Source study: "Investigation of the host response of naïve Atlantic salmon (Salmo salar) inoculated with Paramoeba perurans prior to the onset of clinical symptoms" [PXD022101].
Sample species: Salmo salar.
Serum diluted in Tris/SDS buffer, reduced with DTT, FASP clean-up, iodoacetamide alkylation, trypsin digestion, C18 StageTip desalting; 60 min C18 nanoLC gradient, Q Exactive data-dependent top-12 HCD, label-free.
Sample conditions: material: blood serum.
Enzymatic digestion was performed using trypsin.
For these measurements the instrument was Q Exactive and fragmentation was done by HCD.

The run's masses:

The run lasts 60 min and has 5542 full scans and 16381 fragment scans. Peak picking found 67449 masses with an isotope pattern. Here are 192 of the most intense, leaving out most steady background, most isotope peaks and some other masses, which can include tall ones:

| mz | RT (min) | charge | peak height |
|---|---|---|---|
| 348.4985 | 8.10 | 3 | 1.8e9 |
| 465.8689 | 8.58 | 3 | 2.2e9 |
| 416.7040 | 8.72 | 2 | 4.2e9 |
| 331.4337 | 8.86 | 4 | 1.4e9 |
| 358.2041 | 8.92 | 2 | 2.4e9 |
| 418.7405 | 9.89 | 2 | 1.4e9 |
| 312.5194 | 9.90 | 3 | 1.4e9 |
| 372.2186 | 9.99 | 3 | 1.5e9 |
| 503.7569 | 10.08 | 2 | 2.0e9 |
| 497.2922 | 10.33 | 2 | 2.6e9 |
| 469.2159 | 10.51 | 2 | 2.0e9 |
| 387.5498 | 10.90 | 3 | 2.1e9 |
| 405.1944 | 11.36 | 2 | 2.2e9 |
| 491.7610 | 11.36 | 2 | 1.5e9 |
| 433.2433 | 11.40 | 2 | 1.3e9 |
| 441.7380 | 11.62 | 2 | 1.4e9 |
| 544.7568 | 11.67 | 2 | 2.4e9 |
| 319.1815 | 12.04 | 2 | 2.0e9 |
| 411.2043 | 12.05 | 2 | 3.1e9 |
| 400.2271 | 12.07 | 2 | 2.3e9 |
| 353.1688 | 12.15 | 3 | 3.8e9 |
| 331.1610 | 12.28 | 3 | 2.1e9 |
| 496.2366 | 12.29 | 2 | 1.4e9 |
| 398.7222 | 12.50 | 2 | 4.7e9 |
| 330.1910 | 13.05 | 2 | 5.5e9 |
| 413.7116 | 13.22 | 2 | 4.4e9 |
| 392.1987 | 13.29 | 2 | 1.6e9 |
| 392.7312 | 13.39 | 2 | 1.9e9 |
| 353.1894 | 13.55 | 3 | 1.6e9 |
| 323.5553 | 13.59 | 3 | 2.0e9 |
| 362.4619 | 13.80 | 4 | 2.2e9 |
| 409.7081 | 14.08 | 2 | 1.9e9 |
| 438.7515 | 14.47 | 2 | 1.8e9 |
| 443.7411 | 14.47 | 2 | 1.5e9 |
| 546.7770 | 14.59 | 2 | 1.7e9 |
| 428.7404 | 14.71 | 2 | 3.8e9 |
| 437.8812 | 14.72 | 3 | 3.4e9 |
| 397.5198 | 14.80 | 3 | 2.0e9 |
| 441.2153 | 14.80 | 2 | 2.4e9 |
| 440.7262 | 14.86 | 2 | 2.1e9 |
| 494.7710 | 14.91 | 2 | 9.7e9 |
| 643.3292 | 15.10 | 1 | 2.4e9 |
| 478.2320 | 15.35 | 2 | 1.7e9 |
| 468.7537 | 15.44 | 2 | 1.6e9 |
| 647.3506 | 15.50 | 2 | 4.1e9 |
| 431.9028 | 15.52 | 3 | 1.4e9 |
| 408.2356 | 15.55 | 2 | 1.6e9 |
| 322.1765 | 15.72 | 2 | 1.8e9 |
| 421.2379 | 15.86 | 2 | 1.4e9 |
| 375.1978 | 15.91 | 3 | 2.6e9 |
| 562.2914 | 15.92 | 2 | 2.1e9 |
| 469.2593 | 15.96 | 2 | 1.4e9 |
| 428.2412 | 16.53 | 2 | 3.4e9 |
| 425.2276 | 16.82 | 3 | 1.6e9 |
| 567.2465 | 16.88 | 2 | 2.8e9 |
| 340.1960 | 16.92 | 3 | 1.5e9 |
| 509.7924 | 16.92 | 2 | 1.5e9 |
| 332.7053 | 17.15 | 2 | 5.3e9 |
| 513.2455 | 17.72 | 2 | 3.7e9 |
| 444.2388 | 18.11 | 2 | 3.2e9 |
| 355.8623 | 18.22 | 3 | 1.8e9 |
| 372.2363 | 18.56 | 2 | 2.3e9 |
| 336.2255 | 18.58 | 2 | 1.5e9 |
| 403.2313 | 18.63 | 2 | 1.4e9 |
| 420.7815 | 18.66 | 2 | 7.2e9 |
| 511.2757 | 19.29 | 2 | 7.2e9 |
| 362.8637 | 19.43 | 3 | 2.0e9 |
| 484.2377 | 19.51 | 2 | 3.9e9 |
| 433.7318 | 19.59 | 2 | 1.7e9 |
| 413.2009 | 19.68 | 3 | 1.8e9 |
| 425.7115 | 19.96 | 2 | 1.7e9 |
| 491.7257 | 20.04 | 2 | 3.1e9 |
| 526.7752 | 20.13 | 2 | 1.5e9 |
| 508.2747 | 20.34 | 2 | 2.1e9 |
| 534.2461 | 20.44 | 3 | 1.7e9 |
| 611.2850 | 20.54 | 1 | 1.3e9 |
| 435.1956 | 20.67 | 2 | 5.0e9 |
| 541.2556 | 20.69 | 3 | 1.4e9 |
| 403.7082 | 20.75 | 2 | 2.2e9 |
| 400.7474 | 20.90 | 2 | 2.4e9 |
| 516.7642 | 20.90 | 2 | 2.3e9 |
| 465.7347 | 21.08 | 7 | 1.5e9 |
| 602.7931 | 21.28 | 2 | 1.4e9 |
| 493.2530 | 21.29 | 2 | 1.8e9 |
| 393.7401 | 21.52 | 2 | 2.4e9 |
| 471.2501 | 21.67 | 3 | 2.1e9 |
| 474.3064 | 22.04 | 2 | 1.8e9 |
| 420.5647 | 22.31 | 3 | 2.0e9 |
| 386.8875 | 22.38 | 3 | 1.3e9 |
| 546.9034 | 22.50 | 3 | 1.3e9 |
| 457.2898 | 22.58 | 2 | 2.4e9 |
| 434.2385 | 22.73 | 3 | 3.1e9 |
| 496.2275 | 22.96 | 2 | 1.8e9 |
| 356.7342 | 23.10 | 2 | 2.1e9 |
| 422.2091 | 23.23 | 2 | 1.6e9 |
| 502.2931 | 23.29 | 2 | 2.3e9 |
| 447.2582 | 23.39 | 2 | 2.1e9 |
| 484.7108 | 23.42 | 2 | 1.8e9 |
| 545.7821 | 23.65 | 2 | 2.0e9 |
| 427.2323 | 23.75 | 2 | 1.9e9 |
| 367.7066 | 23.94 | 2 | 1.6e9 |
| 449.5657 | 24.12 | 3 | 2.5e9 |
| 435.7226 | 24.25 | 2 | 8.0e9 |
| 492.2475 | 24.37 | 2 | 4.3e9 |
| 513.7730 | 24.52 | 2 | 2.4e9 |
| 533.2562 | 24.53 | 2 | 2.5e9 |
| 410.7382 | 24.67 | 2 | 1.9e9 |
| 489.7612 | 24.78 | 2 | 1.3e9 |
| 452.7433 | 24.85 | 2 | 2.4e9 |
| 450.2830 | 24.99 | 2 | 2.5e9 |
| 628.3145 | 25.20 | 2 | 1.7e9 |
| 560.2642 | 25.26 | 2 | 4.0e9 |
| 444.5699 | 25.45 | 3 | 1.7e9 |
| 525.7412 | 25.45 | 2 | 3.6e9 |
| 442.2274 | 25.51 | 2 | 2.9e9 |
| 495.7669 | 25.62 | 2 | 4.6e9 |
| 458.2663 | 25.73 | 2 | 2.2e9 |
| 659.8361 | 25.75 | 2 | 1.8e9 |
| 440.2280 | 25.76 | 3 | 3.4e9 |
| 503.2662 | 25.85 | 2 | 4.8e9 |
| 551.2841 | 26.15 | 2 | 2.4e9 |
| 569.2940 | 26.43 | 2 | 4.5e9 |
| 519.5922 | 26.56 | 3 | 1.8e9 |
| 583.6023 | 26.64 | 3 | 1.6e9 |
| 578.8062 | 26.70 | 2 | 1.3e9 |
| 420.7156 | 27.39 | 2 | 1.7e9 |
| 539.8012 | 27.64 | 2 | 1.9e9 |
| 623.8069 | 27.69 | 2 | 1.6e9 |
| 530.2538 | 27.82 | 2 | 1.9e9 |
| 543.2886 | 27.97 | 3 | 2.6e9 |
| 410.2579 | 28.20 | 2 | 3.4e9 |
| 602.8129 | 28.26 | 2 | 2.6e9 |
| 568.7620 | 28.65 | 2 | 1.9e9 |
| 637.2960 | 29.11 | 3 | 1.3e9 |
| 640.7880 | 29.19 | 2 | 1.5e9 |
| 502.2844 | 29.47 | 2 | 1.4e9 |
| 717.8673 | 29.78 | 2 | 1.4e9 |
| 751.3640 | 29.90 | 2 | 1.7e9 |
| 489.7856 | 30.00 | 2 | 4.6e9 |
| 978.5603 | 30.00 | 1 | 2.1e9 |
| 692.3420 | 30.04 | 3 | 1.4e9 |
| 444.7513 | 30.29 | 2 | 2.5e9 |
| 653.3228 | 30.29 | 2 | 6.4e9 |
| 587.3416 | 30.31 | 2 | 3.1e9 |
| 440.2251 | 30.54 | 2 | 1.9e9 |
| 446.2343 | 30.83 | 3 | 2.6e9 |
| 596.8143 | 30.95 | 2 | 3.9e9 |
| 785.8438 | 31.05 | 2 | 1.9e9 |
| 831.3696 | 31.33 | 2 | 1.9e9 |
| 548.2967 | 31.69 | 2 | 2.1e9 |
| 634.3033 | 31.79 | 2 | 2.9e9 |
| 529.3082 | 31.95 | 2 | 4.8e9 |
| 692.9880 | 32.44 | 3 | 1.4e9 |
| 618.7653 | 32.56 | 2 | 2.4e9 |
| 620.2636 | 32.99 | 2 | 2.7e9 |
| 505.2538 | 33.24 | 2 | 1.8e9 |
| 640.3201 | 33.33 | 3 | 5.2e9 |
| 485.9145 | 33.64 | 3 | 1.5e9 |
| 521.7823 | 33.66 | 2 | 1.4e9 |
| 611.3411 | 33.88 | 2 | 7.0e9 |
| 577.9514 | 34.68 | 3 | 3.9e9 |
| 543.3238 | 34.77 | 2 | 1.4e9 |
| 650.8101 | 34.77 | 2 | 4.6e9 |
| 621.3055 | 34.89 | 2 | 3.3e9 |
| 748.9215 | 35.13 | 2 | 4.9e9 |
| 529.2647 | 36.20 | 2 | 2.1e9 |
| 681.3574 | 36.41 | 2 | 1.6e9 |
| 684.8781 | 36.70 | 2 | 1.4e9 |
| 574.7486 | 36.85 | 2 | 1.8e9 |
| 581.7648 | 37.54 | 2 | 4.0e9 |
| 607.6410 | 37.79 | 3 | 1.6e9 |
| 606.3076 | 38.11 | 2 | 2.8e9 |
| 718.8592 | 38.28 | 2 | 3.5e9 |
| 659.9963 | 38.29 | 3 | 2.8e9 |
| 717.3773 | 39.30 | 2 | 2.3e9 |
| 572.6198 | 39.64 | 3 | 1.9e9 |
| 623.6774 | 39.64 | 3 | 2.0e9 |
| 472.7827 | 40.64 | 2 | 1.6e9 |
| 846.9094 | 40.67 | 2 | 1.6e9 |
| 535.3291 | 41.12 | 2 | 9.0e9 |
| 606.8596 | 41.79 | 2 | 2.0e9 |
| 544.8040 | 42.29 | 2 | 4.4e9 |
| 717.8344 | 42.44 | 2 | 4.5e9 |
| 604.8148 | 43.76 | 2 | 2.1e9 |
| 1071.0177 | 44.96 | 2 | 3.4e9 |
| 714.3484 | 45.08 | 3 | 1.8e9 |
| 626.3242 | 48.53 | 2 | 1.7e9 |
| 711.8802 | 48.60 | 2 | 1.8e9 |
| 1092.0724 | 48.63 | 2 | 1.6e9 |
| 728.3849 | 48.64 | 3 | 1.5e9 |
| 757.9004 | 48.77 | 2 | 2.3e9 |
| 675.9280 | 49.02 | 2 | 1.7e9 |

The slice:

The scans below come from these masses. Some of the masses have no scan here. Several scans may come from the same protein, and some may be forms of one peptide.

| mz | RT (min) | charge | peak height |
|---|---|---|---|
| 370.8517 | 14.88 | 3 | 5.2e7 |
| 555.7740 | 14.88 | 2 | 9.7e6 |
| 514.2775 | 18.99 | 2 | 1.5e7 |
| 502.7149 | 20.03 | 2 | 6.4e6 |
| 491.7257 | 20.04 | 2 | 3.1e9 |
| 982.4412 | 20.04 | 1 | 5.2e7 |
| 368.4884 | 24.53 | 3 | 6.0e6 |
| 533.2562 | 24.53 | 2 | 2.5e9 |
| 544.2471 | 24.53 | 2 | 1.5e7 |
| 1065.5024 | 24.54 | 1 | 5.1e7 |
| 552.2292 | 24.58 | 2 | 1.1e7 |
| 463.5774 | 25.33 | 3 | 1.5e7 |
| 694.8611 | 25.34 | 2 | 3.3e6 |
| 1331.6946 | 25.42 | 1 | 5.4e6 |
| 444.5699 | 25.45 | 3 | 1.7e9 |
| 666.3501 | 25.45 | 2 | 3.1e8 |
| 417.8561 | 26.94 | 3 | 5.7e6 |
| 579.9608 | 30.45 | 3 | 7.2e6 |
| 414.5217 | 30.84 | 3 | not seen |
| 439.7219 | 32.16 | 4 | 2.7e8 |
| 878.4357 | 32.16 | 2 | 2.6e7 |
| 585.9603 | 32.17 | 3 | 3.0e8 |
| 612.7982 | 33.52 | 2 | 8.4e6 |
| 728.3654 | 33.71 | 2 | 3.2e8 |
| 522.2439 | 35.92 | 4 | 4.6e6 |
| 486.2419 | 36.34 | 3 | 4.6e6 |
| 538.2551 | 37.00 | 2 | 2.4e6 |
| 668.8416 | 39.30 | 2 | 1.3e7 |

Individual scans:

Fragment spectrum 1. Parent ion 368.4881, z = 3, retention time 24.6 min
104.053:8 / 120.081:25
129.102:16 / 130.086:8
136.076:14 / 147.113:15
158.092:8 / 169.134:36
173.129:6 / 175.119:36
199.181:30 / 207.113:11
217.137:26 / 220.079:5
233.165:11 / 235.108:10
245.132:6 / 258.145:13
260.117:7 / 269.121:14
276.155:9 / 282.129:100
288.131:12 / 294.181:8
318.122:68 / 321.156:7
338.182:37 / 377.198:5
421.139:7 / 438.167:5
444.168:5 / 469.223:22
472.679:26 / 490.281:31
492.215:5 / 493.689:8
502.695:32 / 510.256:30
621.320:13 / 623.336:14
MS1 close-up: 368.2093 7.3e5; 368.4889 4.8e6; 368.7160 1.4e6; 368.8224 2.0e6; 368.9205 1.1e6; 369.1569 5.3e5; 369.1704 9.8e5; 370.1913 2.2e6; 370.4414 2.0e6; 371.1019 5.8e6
Proposed sequence: VGPEVDMYR with a calcium ion in place of two protons (+37.947 Da) (unlocalised) - 90%
Fragment annotation: immonium M at 104.053, a2 at 129.102, immonium Y at 136.076, y1-NH3 at 158.092, y1 at 175.119, y2-NH3 at 321.156, y2 at 338.182, b4 at 421.139, y3 at 469.223, y8-H2O 2+ at 493.689, y8 2+ at 502.695

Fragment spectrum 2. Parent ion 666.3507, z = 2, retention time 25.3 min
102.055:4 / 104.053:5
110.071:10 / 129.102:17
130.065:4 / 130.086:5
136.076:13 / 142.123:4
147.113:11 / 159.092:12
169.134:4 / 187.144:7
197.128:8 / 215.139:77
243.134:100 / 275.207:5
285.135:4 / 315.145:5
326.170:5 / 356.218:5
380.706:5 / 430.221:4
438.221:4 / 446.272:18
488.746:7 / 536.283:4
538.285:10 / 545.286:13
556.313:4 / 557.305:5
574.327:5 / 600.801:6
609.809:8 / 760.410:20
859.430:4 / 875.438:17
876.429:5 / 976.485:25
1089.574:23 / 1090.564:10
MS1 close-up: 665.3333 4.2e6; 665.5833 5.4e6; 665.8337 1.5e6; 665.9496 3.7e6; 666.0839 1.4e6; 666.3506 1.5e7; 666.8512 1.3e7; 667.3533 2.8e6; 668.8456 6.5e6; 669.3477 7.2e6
Proposed sequence: IELTDWQGNKK - 99%
Fragment annotation: immonium E at 102.055, y1-H2O at 129.102, y1-NH3 at 130.086, y1 at 147.113, immonium W at 159.092, a2 at 215.139, b2 at 243.134, y2 at 275.207, internal WQ at 315.145, b3 at 356.218, y6 2+ at 380.706, y7 2+ at 438.221, y4 at 446.272, y8 2+ at 488.746, y9-H2O 2+ at 536.283, y9 2+ at 545.286, y5-NH3 at 557.305, y5 at 574.327, y10-H2O 2+ at 600.801, y10 2+ at 609.809, y6 at 760.410, y7 at 875.438, y8 at 976.485, y9 at 1089.574

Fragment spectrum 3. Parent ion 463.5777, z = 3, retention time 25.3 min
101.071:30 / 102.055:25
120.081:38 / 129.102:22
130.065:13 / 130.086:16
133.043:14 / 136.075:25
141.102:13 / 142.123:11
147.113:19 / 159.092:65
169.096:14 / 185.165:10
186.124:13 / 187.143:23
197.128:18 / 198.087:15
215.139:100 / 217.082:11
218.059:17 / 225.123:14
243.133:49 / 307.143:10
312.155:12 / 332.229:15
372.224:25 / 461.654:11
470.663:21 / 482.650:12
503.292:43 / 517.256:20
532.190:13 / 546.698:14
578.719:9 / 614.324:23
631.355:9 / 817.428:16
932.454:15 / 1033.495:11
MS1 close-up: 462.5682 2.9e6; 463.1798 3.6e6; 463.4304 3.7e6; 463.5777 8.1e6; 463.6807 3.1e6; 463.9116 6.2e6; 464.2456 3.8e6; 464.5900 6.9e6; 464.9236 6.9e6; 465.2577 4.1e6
Against scan 2, the neutral mass is about 57.02 Da heavier. The peaks in common include scan 2's b2 and y1. Shifted by that mass: that scan's y2 to 332.229, y4 to 503.292, y5 to 631.355, y6 to 817.428, y7 to 932.454.
Proposed sequence: IELTDWQGNK(cam)K - 90%
Fragment annotation: immonium Q at 101.071, immonium E at 102.055, y1-H2O at 129.102, y1-NH3 at 130.086, y1 at 147.113, immonium W at 159.092, a2 at 215.139, internal TD at 217.082, b2-H2O at 225.123, b2 at 243.133, y2 at 332.229, y4 at 503.292, y8 2+ at 517.256, y5-NH3 at 614.324, y5 at 631.355, y6 at 817.428, y7 at 932.454, y8 at 1033.495

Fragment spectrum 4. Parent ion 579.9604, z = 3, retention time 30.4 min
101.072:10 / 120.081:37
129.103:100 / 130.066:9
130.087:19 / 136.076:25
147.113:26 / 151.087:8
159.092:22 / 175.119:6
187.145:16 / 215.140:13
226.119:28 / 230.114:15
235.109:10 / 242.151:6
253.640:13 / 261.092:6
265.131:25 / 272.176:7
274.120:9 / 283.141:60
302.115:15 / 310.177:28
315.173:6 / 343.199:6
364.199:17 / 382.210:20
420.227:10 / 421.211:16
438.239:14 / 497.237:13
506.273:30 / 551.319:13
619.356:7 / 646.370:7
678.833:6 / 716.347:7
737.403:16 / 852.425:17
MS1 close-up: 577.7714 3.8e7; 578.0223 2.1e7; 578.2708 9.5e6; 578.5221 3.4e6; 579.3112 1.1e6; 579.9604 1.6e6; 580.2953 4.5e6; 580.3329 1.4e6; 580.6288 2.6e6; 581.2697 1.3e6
Proposed sequence: D(-h2o)GKVDFNKDWIQYK - 85%; alternatively none of these - 15%
Fragment annotation: immonium Q at 101.072, immonium F at 120.081, y1-H2O at 129.103, y1-NH3 at 130.087, immonium Y at 136.076, y1 at 147.113, immonium W at 159.092, internal IQ at 242.151, b3-H2O at 265.131, internal DW-CO at 274.120, b3 at 283.141, internal DW at 302.115, y2 at 310.177, internal KVD at 343.199, b4-H2O at 364.199, b4 at 382.210, y3-H2O at 420.227, y3-NH3 at 421.211, y3 at 438.239, b5 at 497.237, y4 at 551.319, y10 2+ at 678.833, y5 at 737.403, y6 at 852.425

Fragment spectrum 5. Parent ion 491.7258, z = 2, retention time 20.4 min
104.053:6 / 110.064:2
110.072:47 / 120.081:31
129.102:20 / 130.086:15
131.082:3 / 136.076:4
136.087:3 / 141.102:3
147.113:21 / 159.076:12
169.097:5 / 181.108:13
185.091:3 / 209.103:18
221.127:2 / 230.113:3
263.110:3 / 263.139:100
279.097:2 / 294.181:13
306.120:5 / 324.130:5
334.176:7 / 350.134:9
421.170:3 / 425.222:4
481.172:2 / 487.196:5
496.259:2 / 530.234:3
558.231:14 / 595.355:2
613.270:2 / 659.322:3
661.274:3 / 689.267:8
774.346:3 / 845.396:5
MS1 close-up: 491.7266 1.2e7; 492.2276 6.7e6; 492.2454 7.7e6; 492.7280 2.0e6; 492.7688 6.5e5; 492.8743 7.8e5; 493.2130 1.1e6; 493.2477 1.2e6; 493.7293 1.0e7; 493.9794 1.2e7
Proposed sequence: HADYAMFK - 99%
Fragment annotation: immonium M at 104.053, immonium H at 110.072, immonium F at 120.081, y1-H2O at 129.102, y1-NH3 at 130.086, immonium Y at 136.076, y1 at 147.113, a2 at 181.108, b2 at 209.103, internal DY at 279.097, y2 at 294.181, b3-H2O at 306.120, b3 at 324.130, internal ADY at 350.134, internal ADYA at 421.170, y3 at 425.222, internal DYAM at 481.172, b4 at 487.196, y4 at 496.259, a5 at 530.234, b5 at 558.231, y5 at 659.322, a6 at 661.274, b6 at 689.267, y6 at 774.346

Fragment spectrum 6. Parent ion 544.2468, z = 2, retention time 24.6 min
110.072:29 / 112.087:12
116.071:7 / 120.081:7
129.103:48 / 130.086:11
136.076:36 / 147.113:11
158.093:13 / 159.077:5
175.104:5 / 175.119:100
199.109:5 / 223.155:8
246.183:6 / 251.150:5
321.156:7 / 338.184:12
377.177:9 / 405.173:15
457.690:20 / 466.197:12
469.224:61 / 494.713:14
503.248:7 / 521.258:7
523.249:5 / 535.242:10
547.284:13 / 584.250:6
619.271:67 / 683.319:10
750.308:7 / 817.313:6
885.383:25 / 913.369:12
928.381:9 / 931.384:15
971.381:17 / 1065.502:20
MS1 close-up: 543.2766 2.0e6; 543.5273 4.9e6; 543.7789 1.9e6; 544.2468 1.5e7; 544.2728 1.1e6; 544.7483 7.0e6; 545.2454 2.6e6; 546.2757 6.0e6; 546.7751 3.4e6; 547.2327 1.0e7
Compared with scan 1, this peptide measures about 15.96 Da lighter. The peaks in common include that scan's y1, y2 and y3. Shifted by that mass, divided by the ion's charge: scan 1's b4 to 405.173, y8 2+ to 494.713.
Proposed sequence: VGPEVDMYR with a sodium ion in place of a proton (+21.982 Da); the site is not settled - 90%
Fragment annotation: immonium R-NH3 at 112.087, a2 at 129.103, immonium Y at 136.076, y1-NH3 at 158.093, y1 at 175.119, y2-NH3 at 321.156, y2 at 338.184, a4 at 377.177, b4 at 405.173, y7-NH3 2+ at 457.690, y7 2+ at 466.197, y3 at 469.224, y8 2+ at 494.713, prec-H2O 2+ at 535.242, y4 at 584.250, b6 at 619.271, y5 at 683.319, b7 at 750.308, y6-NH3 at 817.313, a8 at 885.383, b8 at 913.369, y7 at 931.384, y8-NH3 at 971.381

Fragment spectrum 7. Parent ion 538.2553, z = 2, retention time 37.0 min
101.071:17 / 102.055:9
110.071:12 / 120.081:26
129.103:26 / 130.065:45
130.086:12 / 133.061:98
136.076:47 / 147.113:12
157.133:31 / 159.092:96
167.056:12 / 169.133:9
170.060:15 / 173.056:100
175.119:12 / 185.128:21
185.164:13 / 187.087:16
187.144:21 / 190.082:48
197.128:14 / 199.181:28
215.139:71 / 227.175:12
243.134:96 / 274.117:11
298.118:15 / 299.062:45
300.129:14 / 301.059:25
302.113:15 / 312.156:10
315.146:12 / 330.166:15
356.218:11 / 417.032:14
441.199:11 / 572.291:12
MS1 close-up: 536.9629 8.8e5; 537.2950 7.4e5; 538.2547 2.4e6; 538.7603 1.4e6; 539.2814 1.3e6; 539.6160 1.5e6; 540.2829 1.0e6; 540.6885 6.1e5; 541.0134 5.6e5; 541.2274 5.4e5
Against scan 2, this peptide measures about 256.19 Da lighter. Shared peaks include scan 2's b2 and b3. Moved by the same mass: that scan's y4 to 190.082 (y2 here).
Proposed sequence: IELTDWQGN - 99%
Fragment annotation: immonium Q at 101.071, immonium E at 102.055, y1 at 133.061, immonium W at 159.092, y2-NH3 at 173.056, y2 at 190.082, a2 at 215.139, b2 at 243.134, internal DW-CO at 274.117, y3-H2O at 300.129, internal DW at 302.113, internal LTD-H2O at 312.156, internal WQ at 315.146, internal LTD at 330.166, b3 at 356.218, b5 at 572.291

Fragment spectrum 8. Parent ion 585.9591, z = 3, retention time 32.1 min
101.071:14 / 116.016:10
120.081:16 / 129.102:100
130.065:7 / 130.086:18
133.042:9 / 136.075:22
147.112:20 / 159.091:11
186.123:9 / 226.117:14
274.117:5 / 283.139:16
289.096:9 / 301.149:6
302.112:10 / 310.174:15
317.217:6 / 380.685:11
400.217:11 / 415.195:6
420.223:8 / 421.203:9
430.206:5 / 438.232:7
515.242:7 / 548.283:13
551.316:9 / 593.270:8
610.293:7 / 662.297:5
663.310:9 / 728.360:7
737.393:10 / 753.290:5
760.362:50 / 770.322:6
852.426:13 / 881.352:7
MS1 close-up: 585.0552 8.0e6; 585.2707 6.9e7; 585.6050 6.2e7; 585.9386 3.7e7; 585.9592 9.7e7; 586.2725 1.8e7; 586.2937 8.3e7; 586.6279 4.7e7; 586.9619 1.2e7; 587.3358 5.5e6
Compared with scan 4, this peptide measures about 18.00 Da heavier. The peaks in common include scan 4's y1, y2, y3, y4, y5 and y6. Moved by the same mass: that scan's b5 to 515.242.
Proposed sequence: DGKVDFNKDWIQYK - 99%
Fragment annotation: immonium Q at 101.071, immonium F at 120.081, y1-H2O at 129.102, y1-NH3 at 130.086, immonium Y at 136.075, y1 at 147.112, immonium W at 159.091, b3-H2O at 283.139, b3 at 301.149, y2 at 310.174, b4 at 400.217, internal DWI at 415.195, y3-H2O at 420.223, y3-NH3 at 421.203, y3 at 438.232, b5 at 515.242, y4 at 551.316, y11 2+ at 728.360, y5 at 737.393, y6 at 852.426
Likely co-fragmented peptide: KWDYC(cam)QIPDC(cam)AGLK [z=3] - y3 at 317.217, b3 at 430.206, y5 at 548.283, b4 at 593.270, y6 at 663.310, y7 at 760.362, b6 at 881.352

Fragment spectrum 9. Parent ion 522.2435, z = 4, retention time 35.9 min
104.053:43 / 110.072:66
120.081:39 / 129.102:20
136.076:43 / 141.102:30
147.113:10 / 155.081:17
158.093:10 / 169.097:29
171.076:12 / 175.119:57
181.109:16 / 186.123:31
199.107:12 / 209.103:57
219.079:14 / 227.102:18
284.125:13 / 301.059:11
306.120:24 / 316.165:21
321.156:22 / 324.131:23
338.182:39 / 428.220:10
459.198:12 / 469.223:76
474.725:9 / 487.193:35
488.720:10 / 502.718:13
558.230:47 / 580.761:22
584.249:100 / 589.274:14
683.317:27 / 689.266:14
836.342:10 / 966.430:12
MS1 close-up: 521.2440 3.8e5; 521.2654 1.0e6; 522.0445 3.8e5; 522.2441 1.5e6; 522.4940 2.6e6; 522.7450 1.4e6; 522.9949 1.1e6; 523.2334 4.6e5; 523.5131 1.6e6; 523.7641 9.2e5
Against scan 5, this peptide measures about 1103.51 Da heavier. Shared peaks include that scan's b2, b3, b4, b5 and b6.
Proposed sequence: HADYAMFK(cam)VGPEVDMYR - 70%; alternatively none of these - 30%
Fragment annotation: immonium M at 104.053, immonium H at 110.072, immonium F at 120.081, immonium Y at 136.076, internal GP at 155.081, y1-NH3 at 158.093, y1 at 175.119, a2 at 181.109, internal PE-CO at 199.107, b2 at 209.103, internal PE at 227.102, internal GPE at 284.125, b3-H2O at 306.120, y2-NH3 at 321.156, b3 at 324.131, y2 at 338.182, a4 at 459.198, y3 at 469.223, b4 at 487.193, b8-NH3 2+ at 502.718, b5 at 558.230, b10-NH3 2+ at 580.761, y4 at 584.249, b10 2+ at 589.274, y5 at 683.317, b6 at 689.266, b7 at 836.342, y8 at 966.430

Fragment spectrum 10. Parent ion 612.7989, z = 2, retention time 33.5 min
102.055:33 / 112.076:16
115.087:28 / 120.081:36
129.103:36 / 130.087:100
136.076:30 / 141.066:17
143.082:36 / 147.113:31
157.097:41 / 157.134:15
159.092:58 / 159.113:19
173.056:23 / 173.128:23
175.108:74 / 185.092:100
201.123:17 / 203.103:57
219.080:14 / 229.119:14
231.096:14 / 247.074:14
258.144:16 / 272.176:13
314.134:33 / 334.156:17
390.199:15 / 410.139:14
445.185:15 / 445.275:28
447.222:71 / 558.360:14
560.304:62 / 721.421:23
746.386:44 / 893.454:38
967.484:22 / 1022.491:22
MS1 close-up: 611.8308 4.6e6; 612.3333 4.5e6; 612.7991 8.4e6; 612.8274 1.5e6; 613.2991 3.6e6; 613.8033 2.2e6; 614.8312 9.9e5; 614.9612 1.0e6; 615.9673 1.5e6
Proposed sequence: TTEFWLGNEK - 99%
Fragment annotation: immonium E at 102.055, immonium F at 120.081, y1-H2O at 129.103, y1-NH3 at 130.087, y1 at 147.113, immonium W at 159.092, a2 at 175.108, b2-H2O at 185.092, b2 at 203.103, internal TE at 231.096, y2-H2O at 258.144, b3-H2O at 314.134, internal FW at 334.156, y3 at 390.199, y4 at 447.222, y5 at 560.304, y6 at 746.386, y7 at 893.454, y8 at 1022.491

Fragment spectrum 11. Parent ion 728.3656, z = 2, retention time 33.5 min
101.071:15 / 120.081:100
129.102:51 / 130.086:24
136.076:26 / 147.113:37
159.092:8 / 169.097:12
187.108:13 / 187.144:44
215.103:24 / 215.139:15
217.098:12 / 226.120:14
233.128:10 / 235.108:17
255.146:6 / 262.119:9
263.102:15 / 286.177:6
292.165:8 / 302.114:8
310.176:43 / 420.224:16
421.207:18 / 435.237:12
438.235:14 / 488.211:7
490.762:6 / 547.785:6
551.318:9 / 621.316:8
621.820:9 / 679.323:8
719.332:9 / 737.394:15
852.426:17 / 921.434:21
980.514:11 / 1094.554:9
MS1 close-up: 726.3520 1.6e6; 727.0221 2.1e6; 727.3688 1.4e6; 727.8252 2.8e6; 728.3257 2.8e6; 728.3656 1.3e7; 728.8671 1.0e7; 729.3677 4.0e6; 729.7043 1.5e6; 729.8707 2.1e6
Relative to scan 8, this peptide measures about 300.14 Da lighter. The peaks in common include scan 8's y1, y2, y3, y4, y5 and y6. Moved by the same mass: scan 8's b5 to 215.103 (b2 here).
Proposed sequence: VDFNKDWIQYK - 99%
Fragment annotation: immonium Q at 101.071, immonium F at 120.081, y1-H2O at 129.102, y1-NH3 at 130.086, immonium Y at 136.076, y1 at 147.113, immonium W at 159.092, a2 at 187.108, b2 at 215.103, internal DF-CO at 235.108, internal FN at 262.119, internal DF at 263.102, y2-H2O at 292.165, internal DW at 302.114, y2 at 310.176, y3-H2O at 420.224, y3-NH3 at 421.207, y3 at 438.235, y7 2+ at 490.762, y8 2+ at 547.785, y4 at 551.318, y9 2+ at 621.316, y9 2+ M+1 at 621.820, b6 at 719.332, y5 at 737.394, y6 at 852.426, y7 at 980.514, y8 at 1094.554

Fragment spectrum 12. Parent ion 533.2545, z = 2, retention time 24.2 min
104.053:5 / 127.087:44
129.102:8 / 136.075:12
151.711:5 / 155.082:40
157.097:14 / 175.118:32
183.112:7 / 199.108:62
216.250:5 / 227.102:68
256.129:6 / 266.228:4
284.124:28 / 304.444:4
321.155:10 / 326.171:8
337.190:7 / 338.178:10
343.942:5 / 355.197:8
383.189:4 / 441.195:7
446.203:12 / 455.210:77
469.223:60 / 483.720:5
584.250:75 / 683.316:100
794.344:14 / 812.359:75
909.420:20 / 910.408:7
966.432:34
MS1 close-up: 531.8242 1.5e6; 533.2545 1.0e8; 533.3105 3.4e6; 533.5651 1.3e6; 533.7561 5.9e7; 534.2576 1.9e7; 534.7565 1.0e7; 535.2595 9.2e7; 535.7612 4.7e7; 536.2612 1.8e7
Compared with scan 6, the neutral mass is about 21.98 Da lighter. Shared peaks include scan 6's y1, y2, y3, y4 and y5. Moved by the same mass, divided by the ion's charge: scan 6's b4 to 383.189, y7 to 909.420, y7 2+ to 455.210, y8 2+ to 483.720.
Proposed sequence: VGPEVDMYR - 99%
Fragment annotation: immonium M at 104.053, internal GP-CO at 127.087, a2 at 129.102, immonium Y at 136.075, internal GP at 155.082, b2 at 157.097, y1 at 175.118, internal PE-CO at 199.108, internal PE at 227.102, internal GPE at 284.124, y2-NH3 at 321.155, internal PEV at 326.171, y2 at 338.178, a4 at 355.197, b4 at 383.189, internal PEVD at 441.195, y7-H2O 2+ at 446.203, y7 2+ at 455.210, y3 at 469.223, y8 2+ at 483.720, y4 at 584.250, y5 at 683.316, y6-H2O at 794.344, y6 at 812.359, y7 at 909.420, y8 at 966.432

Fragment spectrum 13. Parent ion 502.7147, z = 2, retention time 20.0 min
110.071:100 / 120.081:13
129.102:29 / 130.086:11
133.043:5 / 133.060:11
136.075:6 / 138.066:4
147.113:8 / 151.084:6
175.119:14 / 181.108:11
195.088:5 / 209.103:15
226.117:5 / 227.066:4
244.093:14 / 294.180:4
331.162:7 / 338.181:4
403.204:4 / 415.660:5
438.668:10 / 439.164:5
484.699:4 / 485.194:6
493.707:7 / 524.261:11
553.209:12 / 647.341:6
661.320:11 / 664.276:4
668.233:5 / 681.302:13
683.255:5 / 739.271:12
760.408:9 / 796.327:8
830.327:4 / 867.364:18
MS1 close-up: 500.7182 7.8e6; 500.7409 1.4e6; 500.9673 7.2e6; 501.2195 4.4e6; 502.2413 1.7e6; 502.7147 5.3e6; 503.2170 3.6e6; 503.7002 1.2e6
Against scan 5, this peptide measures about 21.98 Da heavier. The peaks in common include scan 5's b2, y1 and y2. Shifted by that mass: that scan's y6 to 796.327.
Proposed sequence: HADYAMFK with a sodium ion in place of a proton (+21.982 Da); the site is not settled - 90%
Fragment annotation: immonium H at 110.071, immonium F at 120.081, y1-H2O at 129.102, y1-NH3 at 130.086, immonium Y at 136.075, y1 at 147.113, a2 at 181.108, b2 at 209.103, y2 at 294.180, prec-H2O 2+ at 493.707, y6 at 796.327, y7 at 867.364

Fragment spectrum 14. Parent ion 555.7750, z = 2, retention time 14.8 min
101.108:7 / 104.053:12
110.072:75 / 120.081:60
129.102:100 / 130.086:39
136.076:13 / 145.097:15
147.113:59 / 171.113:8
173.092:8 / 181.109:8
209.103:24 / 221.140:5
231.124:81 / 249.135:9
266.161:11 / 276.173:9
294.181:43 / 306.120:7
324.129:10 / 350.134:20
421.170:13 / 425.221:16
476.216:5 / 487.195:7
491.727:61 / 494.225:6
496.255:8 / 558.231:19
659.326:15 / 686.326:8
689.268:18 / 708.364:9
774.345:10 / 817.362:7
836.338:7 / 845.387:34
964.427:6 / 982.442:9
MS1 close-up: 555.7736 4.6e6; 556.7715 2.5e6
Relative to scan 5, this peptide measures about 128.10 Da heavier. Recurring here: scan 5's y1, y2, y3, y4, y5 and y6. Moved by the same mass: scan 5's b5 to 686.326 (b6 here), b6 to 817.362 (b7 here).
Proposed sequence: KHADYAMFK - 99%
Fragment annotation: a1 at 101.108, immonium M at 104.053, immonium H at 110.072, immonium F at 120.081, y1-H2O at 129.102, y1-NH3 at 130.086, immonium Y at 136.076, y1 at 147.113, internal HA-CO at 181.109, internal HA at 209.103, b2-NH3 at 249.135, b2 at 266.161, y2 at 294.181, internal HAD at 324.129, internal ADY at 350.134, internal ADYA at 421.170, y3 at 425.221, internal HADY at 487.195, y8 2+ at 491.727, y4 at 496.255, y5 at 659.326, b6 at 686.326, y6 at 774.345, b7 at 817.362, y7 at 845.387, b8 at 964.427, y8 at 982.442

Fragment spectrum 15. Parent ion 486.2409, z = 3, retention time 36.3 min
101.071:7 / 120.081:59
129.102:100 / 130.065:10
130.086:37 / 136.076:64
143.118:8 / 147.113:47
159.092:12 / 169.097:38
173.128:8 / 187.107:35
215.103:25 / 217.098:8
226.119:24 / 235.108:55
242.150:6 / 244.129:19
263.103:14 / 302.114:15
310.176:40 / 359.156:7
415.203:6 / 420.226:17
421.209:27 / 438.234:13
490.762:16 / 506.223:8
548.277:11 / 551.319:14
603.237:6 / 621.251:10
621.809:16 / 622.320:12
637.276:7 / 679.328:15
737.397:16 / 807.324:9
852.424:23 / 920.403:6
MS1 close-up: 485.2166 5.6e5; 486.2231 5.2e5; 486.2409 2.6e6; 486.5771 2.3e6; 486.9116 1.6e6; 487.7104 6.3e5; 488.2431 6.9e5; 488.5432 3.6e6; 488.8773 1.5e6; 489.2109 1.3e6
Relative to scan 11, this peptide measures about 0.98 Da heavier. Shared peaks include scan 11's b2, y1, y2, y3, y4, y5, y6 and y7 2+. Moved by the same mass, divided by the ion's charge: scan 11's y8 2+ to 548.277, y9 2+ to 621.809.
Proposed sequence: VDFN(deam)KDWIQYK - 99%
Fragment annotation: immonium Q at 101.071, immonium F at 120.081, y1-H2O at 129.102, y1-NH3 at 130.086, immonium Y at 136.076, y1 at 147.113, immonium W at 159.092, a2 at 187.107, b2 at 215.103, internal DF-CO at 235.108, internal IQ at 242.150, internal N(deam)K at 244.129, internal DF at 263.103, internal DW at 302.114, y2 at 310.176, internal N(deam)KD at 359.156, y3-H2O at 420.226, y3-NH3 at 421.209, y3 at 438.234, y7 2+ at 490.762, internal DFN(deam)K at 506.223, y8 2+ at 548.277, y4 at 551.319, y9 2+ at 621.809, y10 2+ at 679.328, y5 at 737.397, y6 at 852.424

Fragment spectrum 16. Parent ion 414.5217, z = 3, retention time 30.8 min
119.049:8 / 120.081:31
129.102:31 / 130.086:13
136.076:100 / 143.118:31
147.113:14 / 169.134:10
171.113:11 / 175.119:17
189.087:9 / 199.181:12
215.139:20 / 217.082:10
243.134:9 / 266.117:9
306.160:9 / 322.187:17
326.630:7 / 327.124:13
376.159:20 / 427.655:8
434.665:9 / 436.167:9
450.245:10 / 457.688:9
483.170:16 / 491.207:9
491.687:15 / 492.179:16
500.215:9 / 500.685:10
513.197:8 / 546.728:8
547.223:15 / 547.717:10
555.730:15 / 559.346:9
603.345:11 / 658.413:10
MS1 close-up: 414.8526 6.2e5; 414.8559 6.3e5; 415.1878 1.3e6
Proposed sequence: none found

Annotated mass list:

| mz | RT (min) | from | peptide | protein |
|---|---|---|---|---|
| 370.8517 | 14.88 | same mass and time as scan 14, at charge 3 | KHADYAMFK | fgg |
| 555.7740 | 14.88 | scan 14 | KHADYAMFK | fgg |
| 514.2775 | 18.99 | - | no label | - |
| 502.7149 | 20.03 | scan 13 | HADYAMFK with a sodium ion in place of a proton (+21.982 Da) (unlocalised) | fgg |
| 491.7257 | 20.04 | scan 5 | HADYAMFK | fgg |
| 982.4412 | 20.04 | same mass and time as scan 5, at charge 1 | HADYAMFK | fgg |
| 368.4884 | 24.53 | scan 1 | VGPEVDMYR, carrying a calcium ion in place of two protons (+37.947 Da) at an undetermined site | fgg |
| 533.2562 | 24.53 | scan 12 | VGPEVDMYR | fgg |
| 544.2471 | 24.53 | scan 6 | VGPEVDMYR with a sodium ion in place of a proton (+21.982 Da) (unlocalised) | fgg |
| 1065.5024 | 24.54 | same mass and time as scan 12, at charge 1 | VGPEVDMYR | fgg |
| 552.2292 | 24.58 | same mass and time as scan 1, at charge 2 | VGPEVDMYR and a calcium ion in place of two protons (+37.947 Da), position not fixed by the fragments | fgg |
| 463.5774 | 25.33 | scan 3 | IELTDWQGNK(cam)K | fgg |
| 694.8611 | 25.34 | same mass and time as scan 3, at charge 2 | IELTDWQGNK(cam)K | fgg |
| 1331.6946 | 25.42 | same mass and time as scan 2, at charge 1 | IELTDWQGNKK | fgg |
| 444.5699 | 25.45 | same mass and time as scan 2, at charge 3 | IELTDWQGNKK | fgg |
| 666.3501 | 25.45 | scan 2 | IELTDWQGNKK | fgg |
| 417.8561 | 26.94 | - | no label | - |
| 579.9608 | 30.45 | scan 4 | D(-h2o)GKVDFNKDWIQYK | fgg |
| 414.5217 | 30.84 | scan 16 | no label | - |
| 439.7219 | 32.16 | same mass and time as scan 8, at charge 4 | DGKVDFNKDWIQYK | fgg |
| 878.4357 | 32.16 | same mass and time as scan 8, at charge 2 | DGKVDFNKDWIQYK | fgg |
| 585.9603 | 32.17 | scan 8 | DGKVDFNKDWIQYK | fgg |
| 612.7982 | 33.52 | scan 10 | TTEFWLGNEK | fgg |
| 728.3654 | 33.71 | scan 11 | VDFNKDWIQYK | fgg |
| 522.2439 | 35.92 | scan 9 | HADYAMFK(cam)VGPEVDMYR (uncertain) | fgg, if the peptide is right |
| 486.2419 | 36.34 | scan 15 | VDFN(deam)KDWIQYK | fgg |
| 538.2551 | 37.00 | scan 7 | IELTDWQGN | fgg |
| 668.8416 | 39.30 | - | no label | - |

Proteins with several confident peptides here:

- Scans 1, 2, 3, 4, 5, 6, 7, 8, 10, 11, 12, 13, 14 and 15: 8 peptides of Fibrinogen gamma chain (fgg, A0A1S3RF10). These scans cover residues 218-231, 242-251 and 267-294 of its 429 residues. Scan 9 may belong here too.